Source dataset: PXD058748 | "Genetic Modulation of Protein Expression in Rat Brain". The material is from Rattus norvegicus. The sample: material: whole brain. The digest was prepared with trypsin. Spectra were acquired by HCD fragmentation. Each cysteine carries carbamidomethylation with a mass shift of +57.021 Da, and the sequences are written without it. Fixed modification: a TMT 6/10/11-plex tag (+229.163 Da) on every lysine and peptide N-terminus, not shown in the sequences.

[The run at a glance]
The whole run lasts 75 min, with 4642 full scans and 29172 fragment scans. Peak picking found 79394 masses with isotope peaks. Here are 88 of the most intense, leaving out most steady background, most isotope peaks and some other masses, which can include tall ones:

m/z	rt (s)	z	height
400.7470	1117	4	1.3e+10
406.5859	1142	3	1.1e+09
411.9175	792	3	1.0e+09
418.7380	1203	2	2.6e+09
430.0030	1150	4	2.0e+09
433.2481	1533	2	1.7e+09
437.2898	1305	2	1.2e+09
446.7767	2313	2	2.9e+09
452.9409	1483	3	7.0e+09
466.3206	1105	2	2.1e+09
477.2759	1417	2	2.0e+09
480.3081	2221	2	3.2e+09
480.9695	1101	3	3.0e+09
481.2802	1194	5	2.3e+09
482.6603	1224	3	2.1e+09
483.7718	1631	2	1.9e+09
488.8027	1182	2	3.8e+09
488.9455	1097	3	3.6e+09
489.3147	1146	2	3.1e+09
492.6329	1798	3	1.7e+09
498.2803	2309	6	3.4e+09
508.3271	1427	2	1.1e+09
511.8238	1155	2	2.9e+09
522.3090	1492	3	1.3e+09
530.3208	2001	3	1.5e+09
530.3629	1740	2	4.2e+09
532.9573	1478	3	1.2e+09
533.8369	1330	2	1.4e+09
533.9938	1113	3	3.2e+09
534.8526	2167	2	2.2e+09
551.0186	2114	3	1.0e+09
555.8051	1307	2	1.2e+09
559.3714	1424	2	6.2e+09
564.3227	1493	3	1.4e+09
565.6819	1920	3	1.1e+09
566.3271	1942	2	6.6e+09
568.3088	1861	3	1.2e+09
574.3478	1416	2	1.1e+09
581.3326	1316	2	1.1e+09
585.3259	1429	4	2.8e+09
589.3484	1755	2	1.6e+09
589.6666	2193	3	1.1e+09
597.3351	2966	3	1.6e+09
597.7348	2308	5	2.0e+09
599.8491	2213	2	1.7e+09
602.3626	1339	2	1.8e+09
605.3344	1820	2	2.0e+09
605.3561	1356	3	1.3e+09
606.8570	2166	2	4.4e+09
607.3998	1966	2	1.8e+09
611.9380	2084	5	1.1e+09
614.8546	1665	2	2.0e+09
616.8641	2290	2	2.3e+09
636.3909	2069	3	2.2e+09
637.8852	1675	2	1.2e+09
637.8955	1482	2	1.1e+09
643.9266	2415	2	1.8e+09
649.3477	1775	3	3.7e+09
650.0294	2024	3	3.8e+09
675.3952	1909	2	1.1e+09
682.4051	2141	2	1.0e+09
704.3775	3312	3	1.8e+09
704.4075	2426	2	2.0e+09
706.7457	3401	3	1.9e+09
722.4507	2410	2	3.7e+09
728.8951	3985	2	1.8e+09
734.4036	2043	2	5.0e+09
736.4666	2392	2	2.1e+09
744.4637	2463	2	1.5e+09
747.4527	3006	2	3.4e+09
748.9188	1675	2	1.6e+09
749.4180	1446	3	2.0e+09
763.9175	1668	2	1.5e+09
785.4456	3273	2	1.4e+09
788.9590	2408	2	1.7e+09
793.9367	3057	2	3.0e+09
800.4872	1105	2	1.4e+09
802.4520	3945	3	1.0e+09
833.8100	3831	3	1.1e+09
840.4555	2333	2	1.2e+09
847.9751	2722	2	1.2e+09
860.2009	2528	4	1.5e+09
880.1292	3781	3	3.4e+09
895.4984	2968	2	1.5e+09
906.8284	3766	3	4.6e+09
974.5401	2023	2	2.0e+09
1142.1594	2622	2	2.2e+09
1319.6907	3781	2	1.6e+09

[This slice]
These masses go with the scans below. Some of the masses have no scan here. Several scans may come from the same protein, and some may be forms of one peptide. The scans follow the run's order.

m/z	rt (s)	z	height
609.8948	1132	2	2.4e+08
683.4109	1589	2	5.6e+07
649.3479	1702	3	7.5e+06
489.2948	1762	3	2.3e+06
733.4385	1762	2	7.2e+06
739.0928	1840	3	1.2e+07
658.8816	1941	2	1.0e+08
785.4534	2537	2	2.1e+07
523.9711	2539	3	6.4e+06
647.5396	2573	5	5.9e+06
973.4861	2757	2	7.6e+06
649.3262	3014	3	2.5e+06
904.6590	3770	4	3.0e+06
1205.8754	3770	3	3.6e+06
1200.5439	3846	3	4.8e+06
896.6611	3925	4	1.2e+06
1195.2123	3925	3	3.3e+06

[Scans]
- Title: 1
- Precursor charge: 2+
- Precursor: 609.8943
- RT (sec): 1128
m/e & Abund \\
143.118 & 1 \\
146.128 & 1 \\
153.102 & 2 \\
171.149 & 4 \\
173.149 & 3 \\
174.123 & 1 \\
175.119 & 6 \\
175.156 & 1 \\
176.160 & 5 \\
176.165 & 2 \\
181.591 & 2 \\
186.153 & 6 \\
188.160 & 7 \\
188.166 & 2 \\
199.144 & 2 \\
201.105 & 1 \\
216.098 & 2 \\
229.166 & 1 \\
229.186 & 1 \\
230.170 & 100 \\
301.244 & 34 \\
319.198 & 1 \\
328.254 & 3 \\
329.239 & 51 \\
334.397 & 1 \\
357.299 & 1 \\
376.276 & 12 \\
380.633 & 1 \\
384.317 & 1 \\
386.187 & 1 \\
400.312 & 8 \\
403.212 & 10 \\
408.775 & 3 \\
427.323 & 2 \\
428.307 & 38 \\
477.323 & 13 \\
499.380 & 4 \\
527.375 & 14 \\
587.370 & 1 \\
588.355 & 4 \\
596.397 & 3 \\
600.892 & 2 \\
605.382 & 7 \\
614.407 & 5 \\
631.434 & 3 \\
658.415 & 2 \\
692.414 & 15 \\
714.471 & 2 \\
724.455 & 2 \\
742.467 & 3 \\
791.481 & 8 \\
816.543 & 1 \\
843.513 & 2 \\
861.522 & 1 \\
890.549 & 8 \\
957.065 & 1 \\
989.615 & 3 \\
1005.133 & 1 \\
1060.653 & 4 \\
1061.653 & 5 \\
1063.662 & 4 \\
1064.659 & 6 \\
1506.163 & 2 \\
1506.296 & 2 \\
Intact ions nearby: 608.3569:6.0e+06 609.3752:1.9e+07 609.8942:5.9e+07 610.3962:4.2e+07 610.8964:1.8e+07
Proposed peptide: VVVSQTK - high, 99%
Protein: Nucleolin (Ncl, P13383)
Fragment annotation:
230.170  intact tag
329.239  b1
428.307  b2
301.244  a1
692.414  y4
527.375  b3
477.323  y2
376.276  y1
400.312  a2
791.481  y5
890.549  y6
605.382  y3
614.407  b4
171.149  int VV-CO
499.380  a3
588.355  y3-NH3
742.467  b5
596.397  b4-H2O
714.471  a5
216.098  int SQ
724.455  b5-H2O
843.513  b6
199.144  int VV
600.892  parent-H2O++
587.370  y3-H2O

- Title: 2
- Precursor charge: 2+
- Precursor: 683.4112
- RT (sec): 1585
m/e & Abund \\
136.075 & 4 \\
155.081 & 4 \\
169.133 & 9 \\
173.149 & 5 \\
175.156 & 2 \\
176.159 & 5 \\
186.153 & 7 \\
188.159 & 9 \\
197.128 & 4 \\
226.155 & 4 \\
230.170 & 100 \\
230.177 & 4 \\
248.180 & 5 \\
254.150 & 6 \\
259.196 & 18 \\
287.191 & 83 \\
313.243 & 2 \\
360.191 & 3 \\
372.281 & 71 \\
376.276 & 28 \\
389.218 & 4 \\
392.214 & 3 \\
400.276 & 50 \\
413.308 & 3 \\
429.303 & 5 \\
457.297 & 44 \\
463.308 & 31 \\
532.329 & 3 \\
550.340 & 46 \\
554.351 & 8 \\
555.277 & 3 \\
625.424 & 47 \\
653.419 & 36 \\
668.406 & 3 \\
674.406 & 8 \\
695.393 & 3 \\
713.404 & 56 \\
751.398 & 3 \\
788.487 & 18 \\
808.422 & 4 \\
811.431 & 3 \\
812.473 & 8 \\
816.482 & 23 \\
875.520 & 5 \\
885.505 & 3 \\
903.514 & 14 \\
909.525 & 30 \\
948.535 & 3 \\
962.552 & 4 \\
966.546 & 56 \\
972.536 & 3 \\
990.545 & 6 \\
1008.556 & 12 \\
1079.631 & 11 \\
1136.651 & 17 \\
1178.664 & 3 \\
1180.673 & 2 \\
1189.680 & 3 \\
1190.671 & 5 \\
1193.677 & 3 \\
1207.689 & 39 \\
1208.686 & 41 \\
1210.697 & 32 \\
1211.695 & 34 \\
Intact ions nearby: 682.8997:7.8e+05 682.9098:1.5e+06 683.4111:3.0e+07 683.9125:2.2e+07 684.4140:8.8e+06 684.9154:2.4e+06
Proposed peptide: GIGPVYSSK - high, 99%
Protein: a variant or close relative of Adenylosuccinate synthetase (Adss1, A0A8I6G9X7)
Fragment annotation:
230.170  intact tag
287.191  b1
372.281  a2
713.404  y4
966.546  y7
400.276  b2
625.424  a5
550.340  y3
457.297  b3
653.419  b5
463.308  y2
909.525  y6
376.276  y1
816.482  b6
259.196  a1
788.487  a6
903.514  b7
1079.631  y8
169.133  int PV-CO
674.406  parent-H2O++
554.351  b4
812.473  y5
254.150  int GPV
990.545  b8
429.303  a3
875.520  a7
155.081  int GP
962.552  a8
136.075  immonium Y
197.128  int PV
532.329  y3-H2O
695.393  y4-H2O
948.535  y7-H2O
885.505  b7-H2O
360.191  int PVY
972.536  b8-H2O

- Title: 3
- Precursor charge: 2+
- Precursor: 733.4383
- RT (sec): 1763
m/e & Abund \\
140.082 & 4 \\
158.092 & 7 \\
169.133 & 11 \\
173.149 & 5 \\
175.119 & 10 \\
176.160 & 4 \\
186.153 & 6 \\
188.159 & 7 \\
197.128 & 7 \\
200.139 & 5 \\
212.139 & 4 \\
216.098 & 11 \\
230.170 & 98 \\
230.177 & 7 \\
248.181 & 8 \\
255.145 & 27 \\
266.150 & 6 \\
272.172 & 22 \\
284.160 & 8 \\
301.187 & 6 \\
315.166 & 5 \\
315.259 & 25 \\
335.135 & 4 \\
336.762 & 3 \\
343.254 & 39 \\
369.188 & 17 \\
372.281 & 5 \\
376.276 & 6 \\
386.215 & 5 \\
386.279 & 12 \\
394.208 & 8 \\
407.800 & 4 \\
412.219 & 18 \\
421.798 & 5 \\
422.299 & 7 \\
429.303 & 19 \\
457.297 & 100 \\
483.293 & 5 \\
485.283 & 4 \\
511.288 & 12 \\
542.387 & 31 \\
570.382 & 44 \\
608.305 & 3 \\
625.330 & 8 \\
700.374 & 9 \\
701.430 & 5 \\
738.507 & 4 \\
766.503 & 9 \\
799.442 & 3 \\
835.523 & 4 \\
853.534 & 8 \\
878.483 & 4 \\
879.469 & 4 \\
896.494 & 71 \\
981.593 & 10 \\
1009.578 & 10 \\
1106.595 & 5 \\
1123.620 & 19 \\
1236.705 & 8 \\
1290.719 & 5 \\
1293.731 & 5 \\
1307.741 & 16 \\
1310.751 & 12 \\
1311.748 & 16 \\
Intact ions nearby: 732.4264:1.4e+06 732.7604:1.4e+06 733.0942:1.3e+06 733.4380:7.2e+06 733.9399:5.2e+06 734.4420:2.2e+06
Proposed peptide: LNIPVSQVNPR - high, 99%
Protein: Sodium/potassium-transporting ATPase subunit alpha-3 (Atp1a3, P06687) (or a close relative)
Fragment annotation:
457.297  b2
230.170  intact tag
896.494  y8
570.382  b3
343.254  b1
542.387  a3
255.145  y2-NH3
315.259  a1
272.172  y2
1123.620  y10
429.303  a2
412.219  int PVSQ
369.188  y3-NH3
511.288  int PVSQV
169.133  int PV-CO
216.098  int SQ
175.119  y1
1009.578  y9
981.593  b7
766.503  b5
700.374  y6
853.534  b6
284.160  int PVS
625.330  int PVSQVN
197.128  int PV
158.092  y1-NH3
266.150  int PVS-H2O
386.215  y3
1106.595  y10-NH3
315.166  int VSQ
835.523  b6-H2O
485.283  y4
738.507  a5
879.469  y8-NH3
878.483  y8-H2O
799.442  y7

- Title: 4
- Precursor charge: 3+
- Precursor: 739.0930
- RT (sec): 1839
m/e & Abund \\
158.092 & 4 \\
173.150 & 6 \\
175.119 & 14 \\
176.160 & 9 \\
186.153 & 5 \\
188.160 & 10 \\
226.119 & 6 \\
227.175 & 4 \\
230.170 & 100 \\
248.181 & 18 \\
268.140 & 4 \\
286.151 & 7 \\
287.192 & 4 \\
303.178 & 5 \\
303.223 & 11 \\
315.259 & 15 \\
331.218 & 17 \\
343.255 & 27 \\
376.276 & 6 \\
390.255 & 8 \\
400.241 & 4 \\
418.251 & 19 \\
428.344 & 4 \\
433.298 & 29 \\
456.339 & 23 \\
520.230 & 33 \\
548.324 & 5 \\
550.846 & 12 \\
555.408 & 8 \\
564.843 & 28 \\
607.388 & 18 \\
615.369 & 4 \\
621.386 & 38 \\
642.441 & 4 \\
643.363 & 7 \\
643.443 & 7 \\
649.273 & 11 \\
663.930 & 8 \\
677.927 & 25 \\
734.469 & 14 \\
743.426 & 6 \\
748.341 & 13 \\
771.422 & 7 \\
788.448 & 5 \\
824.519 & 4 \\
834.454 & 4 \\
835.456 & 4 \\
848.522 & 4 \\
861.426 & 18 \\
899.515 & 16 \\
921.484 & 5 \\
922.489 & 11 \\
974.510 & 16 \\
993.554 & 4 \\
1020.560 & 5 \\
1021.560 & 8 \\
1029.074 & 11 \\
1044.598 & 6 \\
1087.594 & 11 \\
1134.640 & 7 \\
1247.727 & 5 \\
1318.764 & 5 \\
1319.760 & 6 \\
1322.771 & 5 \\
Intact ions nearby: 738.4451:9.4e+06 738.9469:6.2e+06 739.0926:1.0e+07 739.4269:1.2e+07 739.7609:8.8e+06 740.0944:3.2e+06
Proposed peptide: TSPQQKLIIVEGCQR - high, 99%
Protein: Sodium/potassium-transporting ATPase subunit alpha-3 (Atp1a3, P06687) (or a close relative)
Fragment annotation:
230.170  intact tag
621.386  b7++
520.230  y4
564.843  b6++
677.927  b8++
418.251  b2
861.426  y7
331.218  b1
974.510  y8
899.515  y13++
175.119  y1
734.469  b9++
748.341  y6
1087.594  y9
303.223  a1
649.273  y5
390.255  a2
643.363  b4
771.422  b5
286.151  y2-NH3
226.119  int PQ
743.426  a5
303.178  y2
227.175  int LI
848.522  b11++
400.241  b2-H2O
824.519  int PQQKL
158.092  y1-NH3
615.369  a4

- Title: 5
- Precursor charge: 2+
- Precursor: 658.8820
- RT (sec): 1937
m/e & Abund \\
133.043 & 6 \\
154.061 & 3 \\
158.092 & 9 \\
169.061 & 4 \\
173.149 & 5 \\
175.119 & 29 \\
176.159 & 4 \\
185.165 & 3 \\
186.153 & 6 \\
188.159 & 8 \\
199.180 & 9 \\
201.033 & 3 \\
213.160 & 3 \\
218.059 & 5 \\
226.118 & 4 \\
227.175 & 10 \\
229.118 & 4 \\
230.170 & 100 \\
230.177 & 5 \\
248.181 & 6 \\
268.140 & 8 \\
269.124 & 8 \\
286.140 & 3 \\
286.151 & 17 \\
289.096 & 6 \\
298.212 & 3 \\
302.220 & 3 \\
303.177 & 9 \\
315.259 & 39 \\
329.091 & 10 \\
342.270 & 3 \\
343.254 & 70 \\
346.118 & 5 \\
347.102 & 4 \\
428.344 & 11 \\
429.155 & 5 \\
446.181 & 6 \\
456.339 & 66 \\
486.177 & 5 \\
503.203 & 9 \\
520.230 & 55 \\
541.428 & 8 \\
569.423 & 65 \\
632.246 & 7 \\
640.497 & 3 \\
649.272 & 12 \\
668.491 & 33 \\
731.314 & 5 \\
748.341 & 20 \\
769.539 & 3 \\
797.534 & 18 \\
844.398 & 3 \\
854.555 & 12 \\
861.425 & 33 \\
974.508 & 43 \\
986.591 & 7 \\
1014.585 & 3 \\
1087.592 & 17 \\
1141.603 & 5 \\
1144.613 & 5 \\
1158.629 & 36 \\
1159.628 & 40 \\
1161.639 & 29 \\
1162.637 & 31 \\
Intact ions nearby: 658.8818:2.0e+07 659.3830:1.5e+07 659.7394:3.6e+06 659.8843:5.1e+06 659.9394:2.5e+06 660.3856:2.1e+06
Against scan 4, this peptide measures about 898.51 Da lighter. The peaks in common include scan 4's y1, y2, y4, y5, y6, y7 and y8.
Proposed peptide: LIIVEGCQR - high, 99%
Protein: Sodium/potassium-transporting ATPase subunit alpha-3 (Atp1a3, P06687) (or a close relative)
Fragment annotation:
230.170  intact tag
343.254  b1
456.339  b2
569.423  b3
520.230  y4
974.508  y8
315.259  a1
861.425  y7
668.491  b4
175.119  y1
748.341  y6
797.534  b5
286.151  y2-NH3
649.272  y5
854.555  b6
428.344  a2
329.091  int EGC-H2O
227.175  int II
303.177  y2
158.092  y1-NH3
503.203  y4-NH3
199.180  int II-CO
541.428  a3
632.246  y5-NH3
986.591  a7
133.043  immonium C(cam)
446.181  y3-NH3
289.096  int CQ
218.059  int GC
731.314  y6-NH3
346.118  int GCQ
229.118  int VE
347.102  int EGC
640.497  a4
769.539  a5
213.160  int IV
1014.585  b7
185.165  int IV-CO
286.140  int VEG
844.398  y7-NH3

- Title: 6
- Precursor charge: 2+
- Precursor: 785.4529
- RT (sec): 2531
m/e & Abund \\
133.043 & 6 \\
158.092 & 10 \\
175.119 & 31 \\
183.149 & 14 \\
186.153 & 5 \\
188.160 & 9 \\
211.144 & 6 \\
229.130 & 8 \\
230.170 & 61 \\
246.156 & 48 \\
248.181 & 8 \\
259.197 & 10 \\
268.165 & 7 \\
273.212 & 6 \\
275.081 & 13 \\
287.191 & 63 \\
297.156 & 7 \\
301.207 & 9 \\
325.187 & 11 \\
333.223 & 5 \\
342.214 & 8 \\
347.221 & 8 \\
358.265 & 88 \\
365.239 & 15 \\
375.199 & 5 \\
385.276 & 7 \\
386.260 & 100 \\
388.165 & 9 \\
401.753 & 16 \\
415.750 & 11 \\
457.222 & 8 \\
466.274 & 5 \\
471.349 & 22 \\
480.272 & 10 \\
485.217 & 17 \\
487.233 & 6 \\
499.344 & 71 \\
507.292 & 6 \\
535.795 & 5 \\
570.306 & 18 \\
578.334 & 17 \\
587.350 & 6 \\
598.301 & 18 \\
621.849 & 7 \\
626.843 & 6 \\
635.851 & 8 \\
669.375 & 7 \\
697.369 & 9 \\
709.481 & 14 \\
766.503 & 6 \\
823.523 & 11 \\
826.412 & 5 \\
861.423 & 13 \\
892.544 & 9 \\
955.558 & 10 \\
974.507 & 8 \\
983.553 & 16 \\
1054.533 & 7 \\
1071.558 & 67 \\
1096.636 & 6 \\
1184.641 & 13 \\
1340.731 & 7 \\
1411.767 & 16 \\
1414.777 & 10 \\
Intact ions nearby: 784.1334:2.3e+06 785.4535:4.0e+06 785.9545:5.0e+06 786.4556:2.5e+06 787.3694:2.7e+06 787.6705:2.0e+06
Proposed peptide: GVIPLGGCLVEAR - high, 99%
Protein: Pleckstrin homology domain-containing family D member 1 (Plekhd1, B1WBU8)
Fragment annotation:
386.260  b2
358.265  a2
499.344  b3
1071.558  y10
287.191  b1
230.170  intact tag
246.156  y2
175.119  y1
471.349  a3
598.301  int PLGGCL
485.217  int PLGGC
983.553  b8
183.149  int IP-CO
709.481  b5
1184.641  y11
275.081  int GGC
861.423  y8
823.523  b7
325.187  int PLGG
158.092  y1-NH3
259.197  a1
955.558  a8
388.165  int LGGC
229.130  y2-NH3
974.507  y9
1054.533  y10-NH3
268.165  int PLG
211.144  int IP
1096.636  b9
133.043  immonium C(cam)
766.503  b6
587.350  y5
375.199  y3

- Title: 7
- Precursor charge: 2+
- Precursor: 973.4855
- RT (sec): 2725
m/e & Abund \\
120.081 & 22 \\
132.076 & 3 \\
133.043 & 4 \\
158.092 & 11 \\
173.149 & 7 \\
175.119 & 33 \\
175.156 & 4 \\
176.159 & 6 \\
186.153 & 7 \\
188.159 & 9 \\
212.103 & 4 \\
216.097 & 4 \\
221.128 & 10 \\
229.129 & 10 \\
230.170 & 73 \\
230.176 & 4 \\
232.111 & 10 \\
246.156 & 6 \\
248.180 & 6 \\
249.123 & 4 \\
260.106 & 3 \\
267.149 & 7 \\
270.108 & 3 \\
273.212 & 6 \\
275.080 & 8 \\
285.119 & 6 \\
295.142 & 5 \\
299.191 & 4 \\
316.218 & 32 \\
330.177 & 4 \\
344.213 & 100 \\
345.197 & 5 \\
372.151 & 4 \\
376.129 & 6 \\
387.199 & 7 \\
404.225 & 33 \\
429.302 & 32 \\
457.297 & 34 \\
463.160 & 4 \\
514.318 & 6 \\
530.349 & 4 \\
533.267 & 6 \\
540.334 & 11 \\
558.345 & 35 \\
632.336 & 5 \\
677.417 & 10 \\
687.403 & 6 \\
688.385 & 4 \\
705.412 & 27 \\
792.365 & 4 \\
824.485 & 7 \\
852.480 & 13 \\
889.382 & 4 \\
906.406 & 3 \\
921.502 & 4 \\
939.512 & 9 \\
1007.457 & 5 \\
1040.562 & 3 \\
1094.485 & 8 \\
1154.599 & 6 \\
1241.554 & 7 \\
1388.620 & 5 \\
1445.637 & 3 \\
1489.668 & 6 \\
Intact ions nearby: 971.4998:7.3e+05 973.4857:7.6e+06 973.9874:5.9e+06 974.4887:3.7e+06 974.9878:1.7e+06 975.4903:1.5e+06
Proposed peptide: NITFFSTNCVEGTAR - high, 99%
Protein: Sodium/potassium-transporting ATPase subunit alpha-3 (Atp1a3, P06687)
Fragment annotation:
344.213  b1
230.170  intact tag
558.345  b3
457.297  b2
175.119  y1
404.225  y4
429.302  a2
316.218  a1
705.412  b4
120.081  immonium F
852.480  b5
540.334  b3-H2O
158.092  y1-NH3
677.417  a4
221.128  int TF-CO
229.129  y2-NH3
232.111  int CV-CO
939.512  b6
275.080  int NC
1094.485  y10
824.485  a5
267.149  int FF-CO
387.199  y4-NH3
1241.554  y11
1489.668  y13
376.129  int TNC
687.403  b4-H2O
246.156  y2
533.267  y5
1154.599  b8
632.336  y6
1388.620  y12
1007.457  y9
295.142  int FF
889.382  y8-NH3
792.365  y7
133.043  immonium C(cam)
249.123  int TF
216.097  int TN
463.160  int STNC
530.349  a3
921.502  b6-H2O
330.177  y3-NH3
688.385  b4-NH3
906.406  y8
260.106  int CV
1040.562  b7

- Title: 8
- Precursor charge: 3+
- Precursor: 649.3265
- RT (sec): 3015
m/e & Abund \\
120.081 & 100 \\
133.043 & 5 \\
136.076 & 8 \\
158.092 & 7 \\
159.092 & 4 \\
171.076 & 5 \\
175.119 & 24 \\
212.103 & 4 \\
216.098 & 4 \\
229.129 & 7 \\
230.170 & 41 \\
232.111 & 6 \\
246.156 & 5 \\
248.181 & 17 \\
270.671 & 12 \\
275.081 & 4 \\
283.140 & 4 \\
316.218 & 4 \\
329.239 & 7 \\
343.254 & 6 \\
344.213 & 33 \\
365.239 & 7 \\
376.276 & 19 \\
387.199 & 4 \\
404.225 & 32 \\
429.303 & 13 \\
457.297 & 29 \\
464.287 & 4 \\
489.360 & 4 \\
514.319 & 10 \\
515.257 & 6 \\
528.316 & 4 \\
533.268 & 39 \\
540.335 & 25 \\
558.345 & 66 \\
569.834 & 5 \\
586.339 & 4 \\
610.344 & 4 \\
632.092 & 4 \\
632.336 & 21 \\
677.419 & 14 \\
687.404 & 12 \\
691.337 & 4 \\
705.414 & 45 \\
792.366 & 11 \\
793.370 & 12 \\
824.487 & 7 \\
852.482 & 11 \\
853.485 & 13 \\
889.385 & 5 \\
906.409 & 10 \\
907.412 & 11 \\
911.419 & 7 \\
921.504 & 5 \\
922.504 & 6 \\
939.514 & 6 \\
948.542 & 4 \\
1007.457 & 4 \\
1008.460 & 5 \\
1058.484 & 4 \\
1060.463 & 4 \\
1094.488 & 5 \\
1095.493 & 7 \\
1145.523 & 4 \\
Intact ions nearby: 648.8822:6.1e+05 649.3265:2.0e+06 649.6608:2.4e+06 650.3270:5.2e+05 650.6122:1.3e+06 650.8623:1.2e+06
The same neutral mass as scan 7, in a different charge state, but 5 min later. Recurring here: scan 7's y2, y4, y5, y6, y7, y8, y9 and y10.
Proposed peptide: NITFFSTNCVEGTAR - high, 99%
Protein: Sodium/potassium-transporting ATPase subunit alpha-3 (Atp1a3, P06687)
Fragment annotation:
120.081  immonium F
558.345  b3
705.414  b4
230.170  intact tag
533.268  y5
344.213  b1
404.225  y4
457.297  b2
540.335  b3-H2O
175.119  y1
632.336  y6
677.419  a4
429.303  a2
793.370  y14-NH3++
687.404  b4-H2O
792.366  y7
852.482  b5
907.412  y8 isotope
906.409  y8
158.092  y1-NH3
229.129  y2-NH3
824.487  a5
939.514  b6
515.257  y5-H2O
922.504  b6-H2O isotope
921.504  b6-H2O
246.156  y2
1094.488  y10
133.043  immonium C(cam)
889.385  y8-NH3
387.199  y4-NH3
316.218  a1
275.081  int NC
216.098  int TN
1007.457  y9

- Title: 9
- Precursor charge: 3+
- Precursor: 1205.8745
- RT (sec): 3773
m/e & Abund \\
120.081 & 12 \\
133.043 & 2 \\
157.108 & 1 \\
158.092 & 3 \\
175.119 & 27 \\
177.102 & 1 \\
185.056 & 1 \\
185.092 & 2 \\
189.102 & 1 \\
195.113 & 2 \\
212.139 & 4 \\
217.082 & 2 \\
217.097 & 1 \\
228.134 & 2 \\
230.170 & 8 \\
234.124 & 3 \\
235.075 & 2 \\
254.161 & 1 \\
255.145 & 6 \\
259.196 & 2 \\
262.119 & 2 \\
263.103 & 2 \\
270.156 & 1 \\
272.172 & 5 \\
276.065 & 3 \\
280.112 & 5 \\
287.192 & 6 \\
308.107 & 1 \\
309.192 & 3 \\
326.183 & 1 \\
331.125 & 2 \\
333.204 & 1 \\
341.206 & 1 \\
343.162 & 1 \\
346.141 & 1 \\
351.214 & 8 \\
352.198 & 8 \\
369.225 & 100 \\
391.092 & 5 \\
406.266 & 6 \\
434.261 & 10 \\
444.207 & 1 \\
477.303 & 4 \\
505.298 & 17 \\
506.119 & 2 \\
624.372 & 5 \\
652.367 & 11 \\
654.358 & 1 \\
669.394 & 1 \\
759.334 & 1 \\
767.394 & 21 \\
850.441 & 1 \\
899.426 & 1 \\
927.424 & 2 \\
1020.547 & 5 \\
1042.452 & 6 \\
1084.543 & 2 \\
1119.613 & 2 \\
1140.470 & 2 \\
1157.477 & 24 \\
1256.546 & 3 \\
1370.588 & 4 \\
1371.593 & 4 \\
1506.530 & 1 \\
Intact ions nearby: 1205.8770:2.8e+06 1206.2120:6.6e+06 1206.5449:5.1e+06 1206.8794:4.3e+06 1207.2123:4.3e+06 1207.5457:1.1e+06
Proposed peptide: GFAFDCDDVNFTTDNLCFVGLM(+15.99)SM(+15.99)IDPPR - fairly high, 90%
Protein: Sodium/potassium-transporting ATPase subunit alpha-3 (Atp1a3, P06687)
Fragment annotation:
369.225  y3
175.119  y1
1157.477  b8
767.394  b5
505.298  b3
120.081  immonium F
652.367  b4
434.261  b2
352.198  y3-NH3
351.214  y3-H2O
230.170  intact tag
1042.452  b7
287.192  b1
406.266  a2
255.145  y2-NH3
272.172  y2
624.372  a4
280.112  int CF-CO
391.092  int DCD
477.303  a3
1371.593  b10 isotope
1370.588  b10
158.092  y1-NH3
1256.546  b9
276.065  int DC
234.124  int NF-CO
927.424  b6
263.103  int FD
133.043  immonium C(cam)
262.119  int NF
1084.543  y10-CH4SO
506.119  int DCDD
331.125  int TDN
235.075  int M(+15.99)S
195.113  int PP
217.082  int TD
259.196  a1
228.134  int NL
308.107  int CF
254.161  y2-H2O
444.207  int TDNL
899.426  a6
343.162  int DNL
157.108  y1-H2O

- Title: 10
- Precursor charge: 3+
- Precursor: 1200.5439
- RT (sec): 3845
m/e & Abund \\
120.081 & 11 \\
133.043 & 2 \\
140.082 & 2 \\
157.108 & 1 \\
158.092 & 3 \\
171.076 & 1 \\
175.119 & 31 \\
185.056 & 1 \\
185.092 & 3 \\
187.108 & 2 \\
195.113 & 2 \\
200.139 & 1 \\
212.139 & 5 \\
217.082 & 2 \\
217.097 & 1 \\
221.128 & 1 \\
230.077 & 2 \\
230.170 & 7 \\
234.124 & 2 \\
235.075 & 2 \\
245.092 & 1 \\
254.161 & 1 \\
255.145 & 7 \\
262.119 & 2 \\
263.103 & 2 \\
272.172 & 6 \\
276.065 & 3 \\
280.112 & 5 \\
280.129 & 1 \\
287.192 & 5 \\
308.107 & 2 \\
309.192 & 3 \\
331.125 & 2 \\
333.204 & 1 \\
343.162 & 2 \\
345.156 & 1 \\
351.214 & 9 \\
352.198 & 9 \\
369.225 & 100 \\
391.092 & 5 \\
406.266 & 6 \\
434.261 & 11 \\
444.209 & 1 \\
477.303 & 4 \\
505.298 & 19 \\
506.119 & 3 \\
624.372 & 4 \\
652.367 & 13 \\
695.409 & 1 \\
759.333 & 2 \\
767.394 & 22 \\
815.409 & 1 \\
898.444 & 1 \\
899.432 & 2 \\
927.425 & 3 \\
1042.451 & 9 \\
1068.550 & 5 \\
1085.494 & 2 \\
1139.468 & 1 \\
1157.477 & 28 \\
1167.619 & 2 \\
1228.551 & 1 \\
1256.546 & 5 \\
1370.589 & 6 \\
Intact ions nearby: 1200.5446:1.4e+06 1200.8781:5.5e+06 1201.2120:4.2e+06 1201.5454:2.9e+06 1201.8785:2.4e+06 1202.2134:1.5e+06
Against scan 9, the neutral mass is about 15.99 Da lighter. The peaks in common include scan 9's b6, b7, b8, b9, b10, y1, y2 and y3.
Proposed peptide: GFAFDCDDVNFTTDNLCFVGLM(+15.99)SMIDPPR - fairly high, 95%
Protein: Sodium/potassium-transporting ATPase subunit alpha-3 (Atp1a3, P06687)
Fragment annotation:
369.225  y3
175.119  y1
1157.477  b8
767.394  b5
505.298  b3
652.367  b4
434.261  b2
120.081  immonium F
351.214  y3-H2O
352.198  y3-NH3
1042.451  b7
255.145  y2-NH3
230.170  intact tag
272.172  y2
1370.589  b10
406.266  a2
280.112  int CF-CO
287.192  b1
1256.546  b9
1068.550  y10-CH4SO
391.092  int DCD
624.372  a4
477.303  a3
506.119  int DCDD
276.065  int DC
158.092  y1-NH3
927.425  b6
262.119  int NF
234.124  int NF-CO
899.432  a6
230.077  int DN
331.125  int TDN
133.043  immonium C(cam)
308.107  int CF
263.103  int FD
217.082  int TD
343.162  int DNL
1167.619  y11-CH4SO
235.075  int M(+15.99)S
195.113  int PP
444.209  int TDNL
815.409  y7
898.444  y8-CH4SO
254.161  y2-H2O
1139.468  b8-H2O
157.108  y1-H2O
1228.551  a9

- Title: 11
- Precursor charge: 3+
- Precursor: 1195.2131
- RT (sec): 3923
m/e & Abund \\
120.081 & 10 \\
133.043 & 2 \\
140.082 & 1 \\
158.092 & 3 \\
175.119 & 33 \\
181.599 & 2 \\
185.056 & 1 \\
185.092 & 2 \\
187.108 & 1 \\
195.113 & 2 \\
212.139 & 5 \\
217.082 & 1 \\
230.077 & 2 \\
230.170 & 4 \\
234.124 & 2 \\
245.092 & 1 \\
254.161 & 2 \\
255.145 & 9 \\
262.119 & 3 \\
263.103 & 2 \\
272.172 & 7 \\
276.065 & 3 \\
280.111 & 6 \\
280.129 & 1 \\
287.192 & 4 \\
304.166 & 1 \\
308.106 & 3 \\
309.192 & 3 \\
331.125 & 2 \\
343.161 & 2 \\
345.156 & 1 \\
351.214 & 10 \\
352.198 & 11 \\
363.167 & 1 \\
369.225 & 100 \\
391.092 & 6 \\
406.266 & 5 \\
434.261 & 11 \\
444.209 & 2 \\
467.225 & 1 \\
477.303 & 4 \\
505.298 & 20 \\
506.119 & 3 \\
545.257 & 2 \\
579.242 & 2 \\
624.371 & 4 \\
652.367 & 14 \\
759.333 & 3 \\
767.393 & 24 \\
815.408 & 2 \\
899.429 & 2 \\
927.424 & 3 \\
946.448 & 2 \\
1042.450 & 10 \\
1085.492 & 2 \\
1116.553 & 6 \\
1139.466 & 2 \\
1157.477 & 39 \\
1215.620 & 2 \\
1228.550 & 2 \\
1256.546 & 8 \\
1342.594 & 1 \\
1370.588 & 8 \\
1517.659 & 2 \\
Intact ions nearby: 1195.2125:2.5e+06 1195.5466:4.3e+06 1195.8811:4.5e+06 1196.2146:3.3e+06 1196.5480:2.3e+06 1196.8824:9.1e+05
Compared with scan 10, the neutral mass is about 15.99 Da lighter. Shared peaks include scan 10's b7, b8, b9, b10, y1, y2, y3 and y7.
Proposed peptide: GFAFDCDDVNFTTDNLCFVGLMSMIDPPR - high, 99%
Protein: Sodium/potassium-transporting ATPase subunit alpha-3 (Atp1a3, P06687)
Fragment annotation:
369.225  y3
1157.477  b8
175.119  y1
767.393  b5
505.298  b3
652.367  b4
352.198  y3-NH3
434.261  b2
120.081  immonium F
1042.450  b7
351.214  y3-H2O
255.145  y2-NH3
1370.588  b10
1256.546  b9
272.172  y2
280.111  int CF-CO
391.092  int DCD
1116.553  y10
406.266  a2
287.192  b1
624.371  a4
477.303  a3
230.170  intact tag
276.065  int DC
927.424  b6
158.092  y1-NH3
506.119  int DCDD
262.119  int NF
308.106  int CF
815.408  y7
1139.466  b8-H2O
234.124  int NF-CO
946.448  y8
1228.550  a9
133.043  immonium C(cam)
230.077  int DN
899.429  a6
444.209  int TDNL
331.125  int TDN
343.161  int DNL
263.103  int FD
1215.620  y11
1517.659  b11
254.161  y2-H2O
195.113  int PP
217.082  int TD
1342.594  a10
467.225  y4-NH3
345.156  int NFT-H2O
304.166  int FVG
363.167  int NFT

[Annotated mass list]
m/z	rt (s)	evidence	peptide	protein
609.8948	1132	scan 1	VVVSQTK	Ncl
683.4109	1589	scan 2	GIGPVYSSK	a variant or close relative of Adss1
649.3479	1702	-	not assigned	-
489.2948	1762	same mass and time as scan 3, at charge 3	LNIPVSQVNPR	Atp1a3 (or a close relative)
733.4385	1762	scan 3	LNIPVSQVNPR	Atp1a3 (or a close relative)
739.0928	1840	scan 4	TSPQQKLIIVEGCQR	Atp1a3 (or a close relative)
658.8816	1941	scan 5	LIIVEGCQR	Atp1a3 (or a close relative)
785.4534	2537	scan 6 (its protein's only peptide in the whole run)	GVIPLGGCLVEAR	Plekhd1 (rests on one peptide)
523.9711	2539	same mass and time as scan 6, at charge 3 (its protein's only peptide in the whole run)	GVIPLGGCLVEAR	Plekhd1 (rests on one peptide)
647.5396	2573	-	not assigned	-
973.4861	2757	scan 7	NITFFSTNCVEGTAR	Atp1a3
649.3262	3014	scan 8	NITFFSTNCVEGTAR	Atp1a3
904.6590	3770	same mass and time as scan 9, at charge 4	GFAFDCDDVNFTTDNLCFVGLM(+15.99)SM(+15.99)IDPPR	Atp1a3
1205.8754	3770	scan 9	GFAFDCDDVNFTTDNLCFVGLM(+15.99)SM(+15.99)IDPPR	Atp1a3
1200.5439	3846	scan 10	GFAFDCDDVNFTTDNLCFVGLM(+15.99)SMIDPPR	Atp1a3
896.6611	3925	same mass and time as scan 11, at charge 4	GFAFDCDDVNFTTDNLCFVGLMSMIDPPR	Atp1a3
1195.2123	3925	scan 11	GFAFDCDDVNFTTDNLCFVGLMSMIDPPR	Atp1a3

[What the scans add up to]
- Scans 3, 4, 5, 7, 8, 9, 10 and 11: 5 peptides of Sodium/potassium-transporting ATPase subunit alpha-3 (Atp1a3, P06687). These scans cover residues 231-245, 558-586, 638-648 and 683-697 of its 1013 residues. 3 of the peptides could also come from a close relative.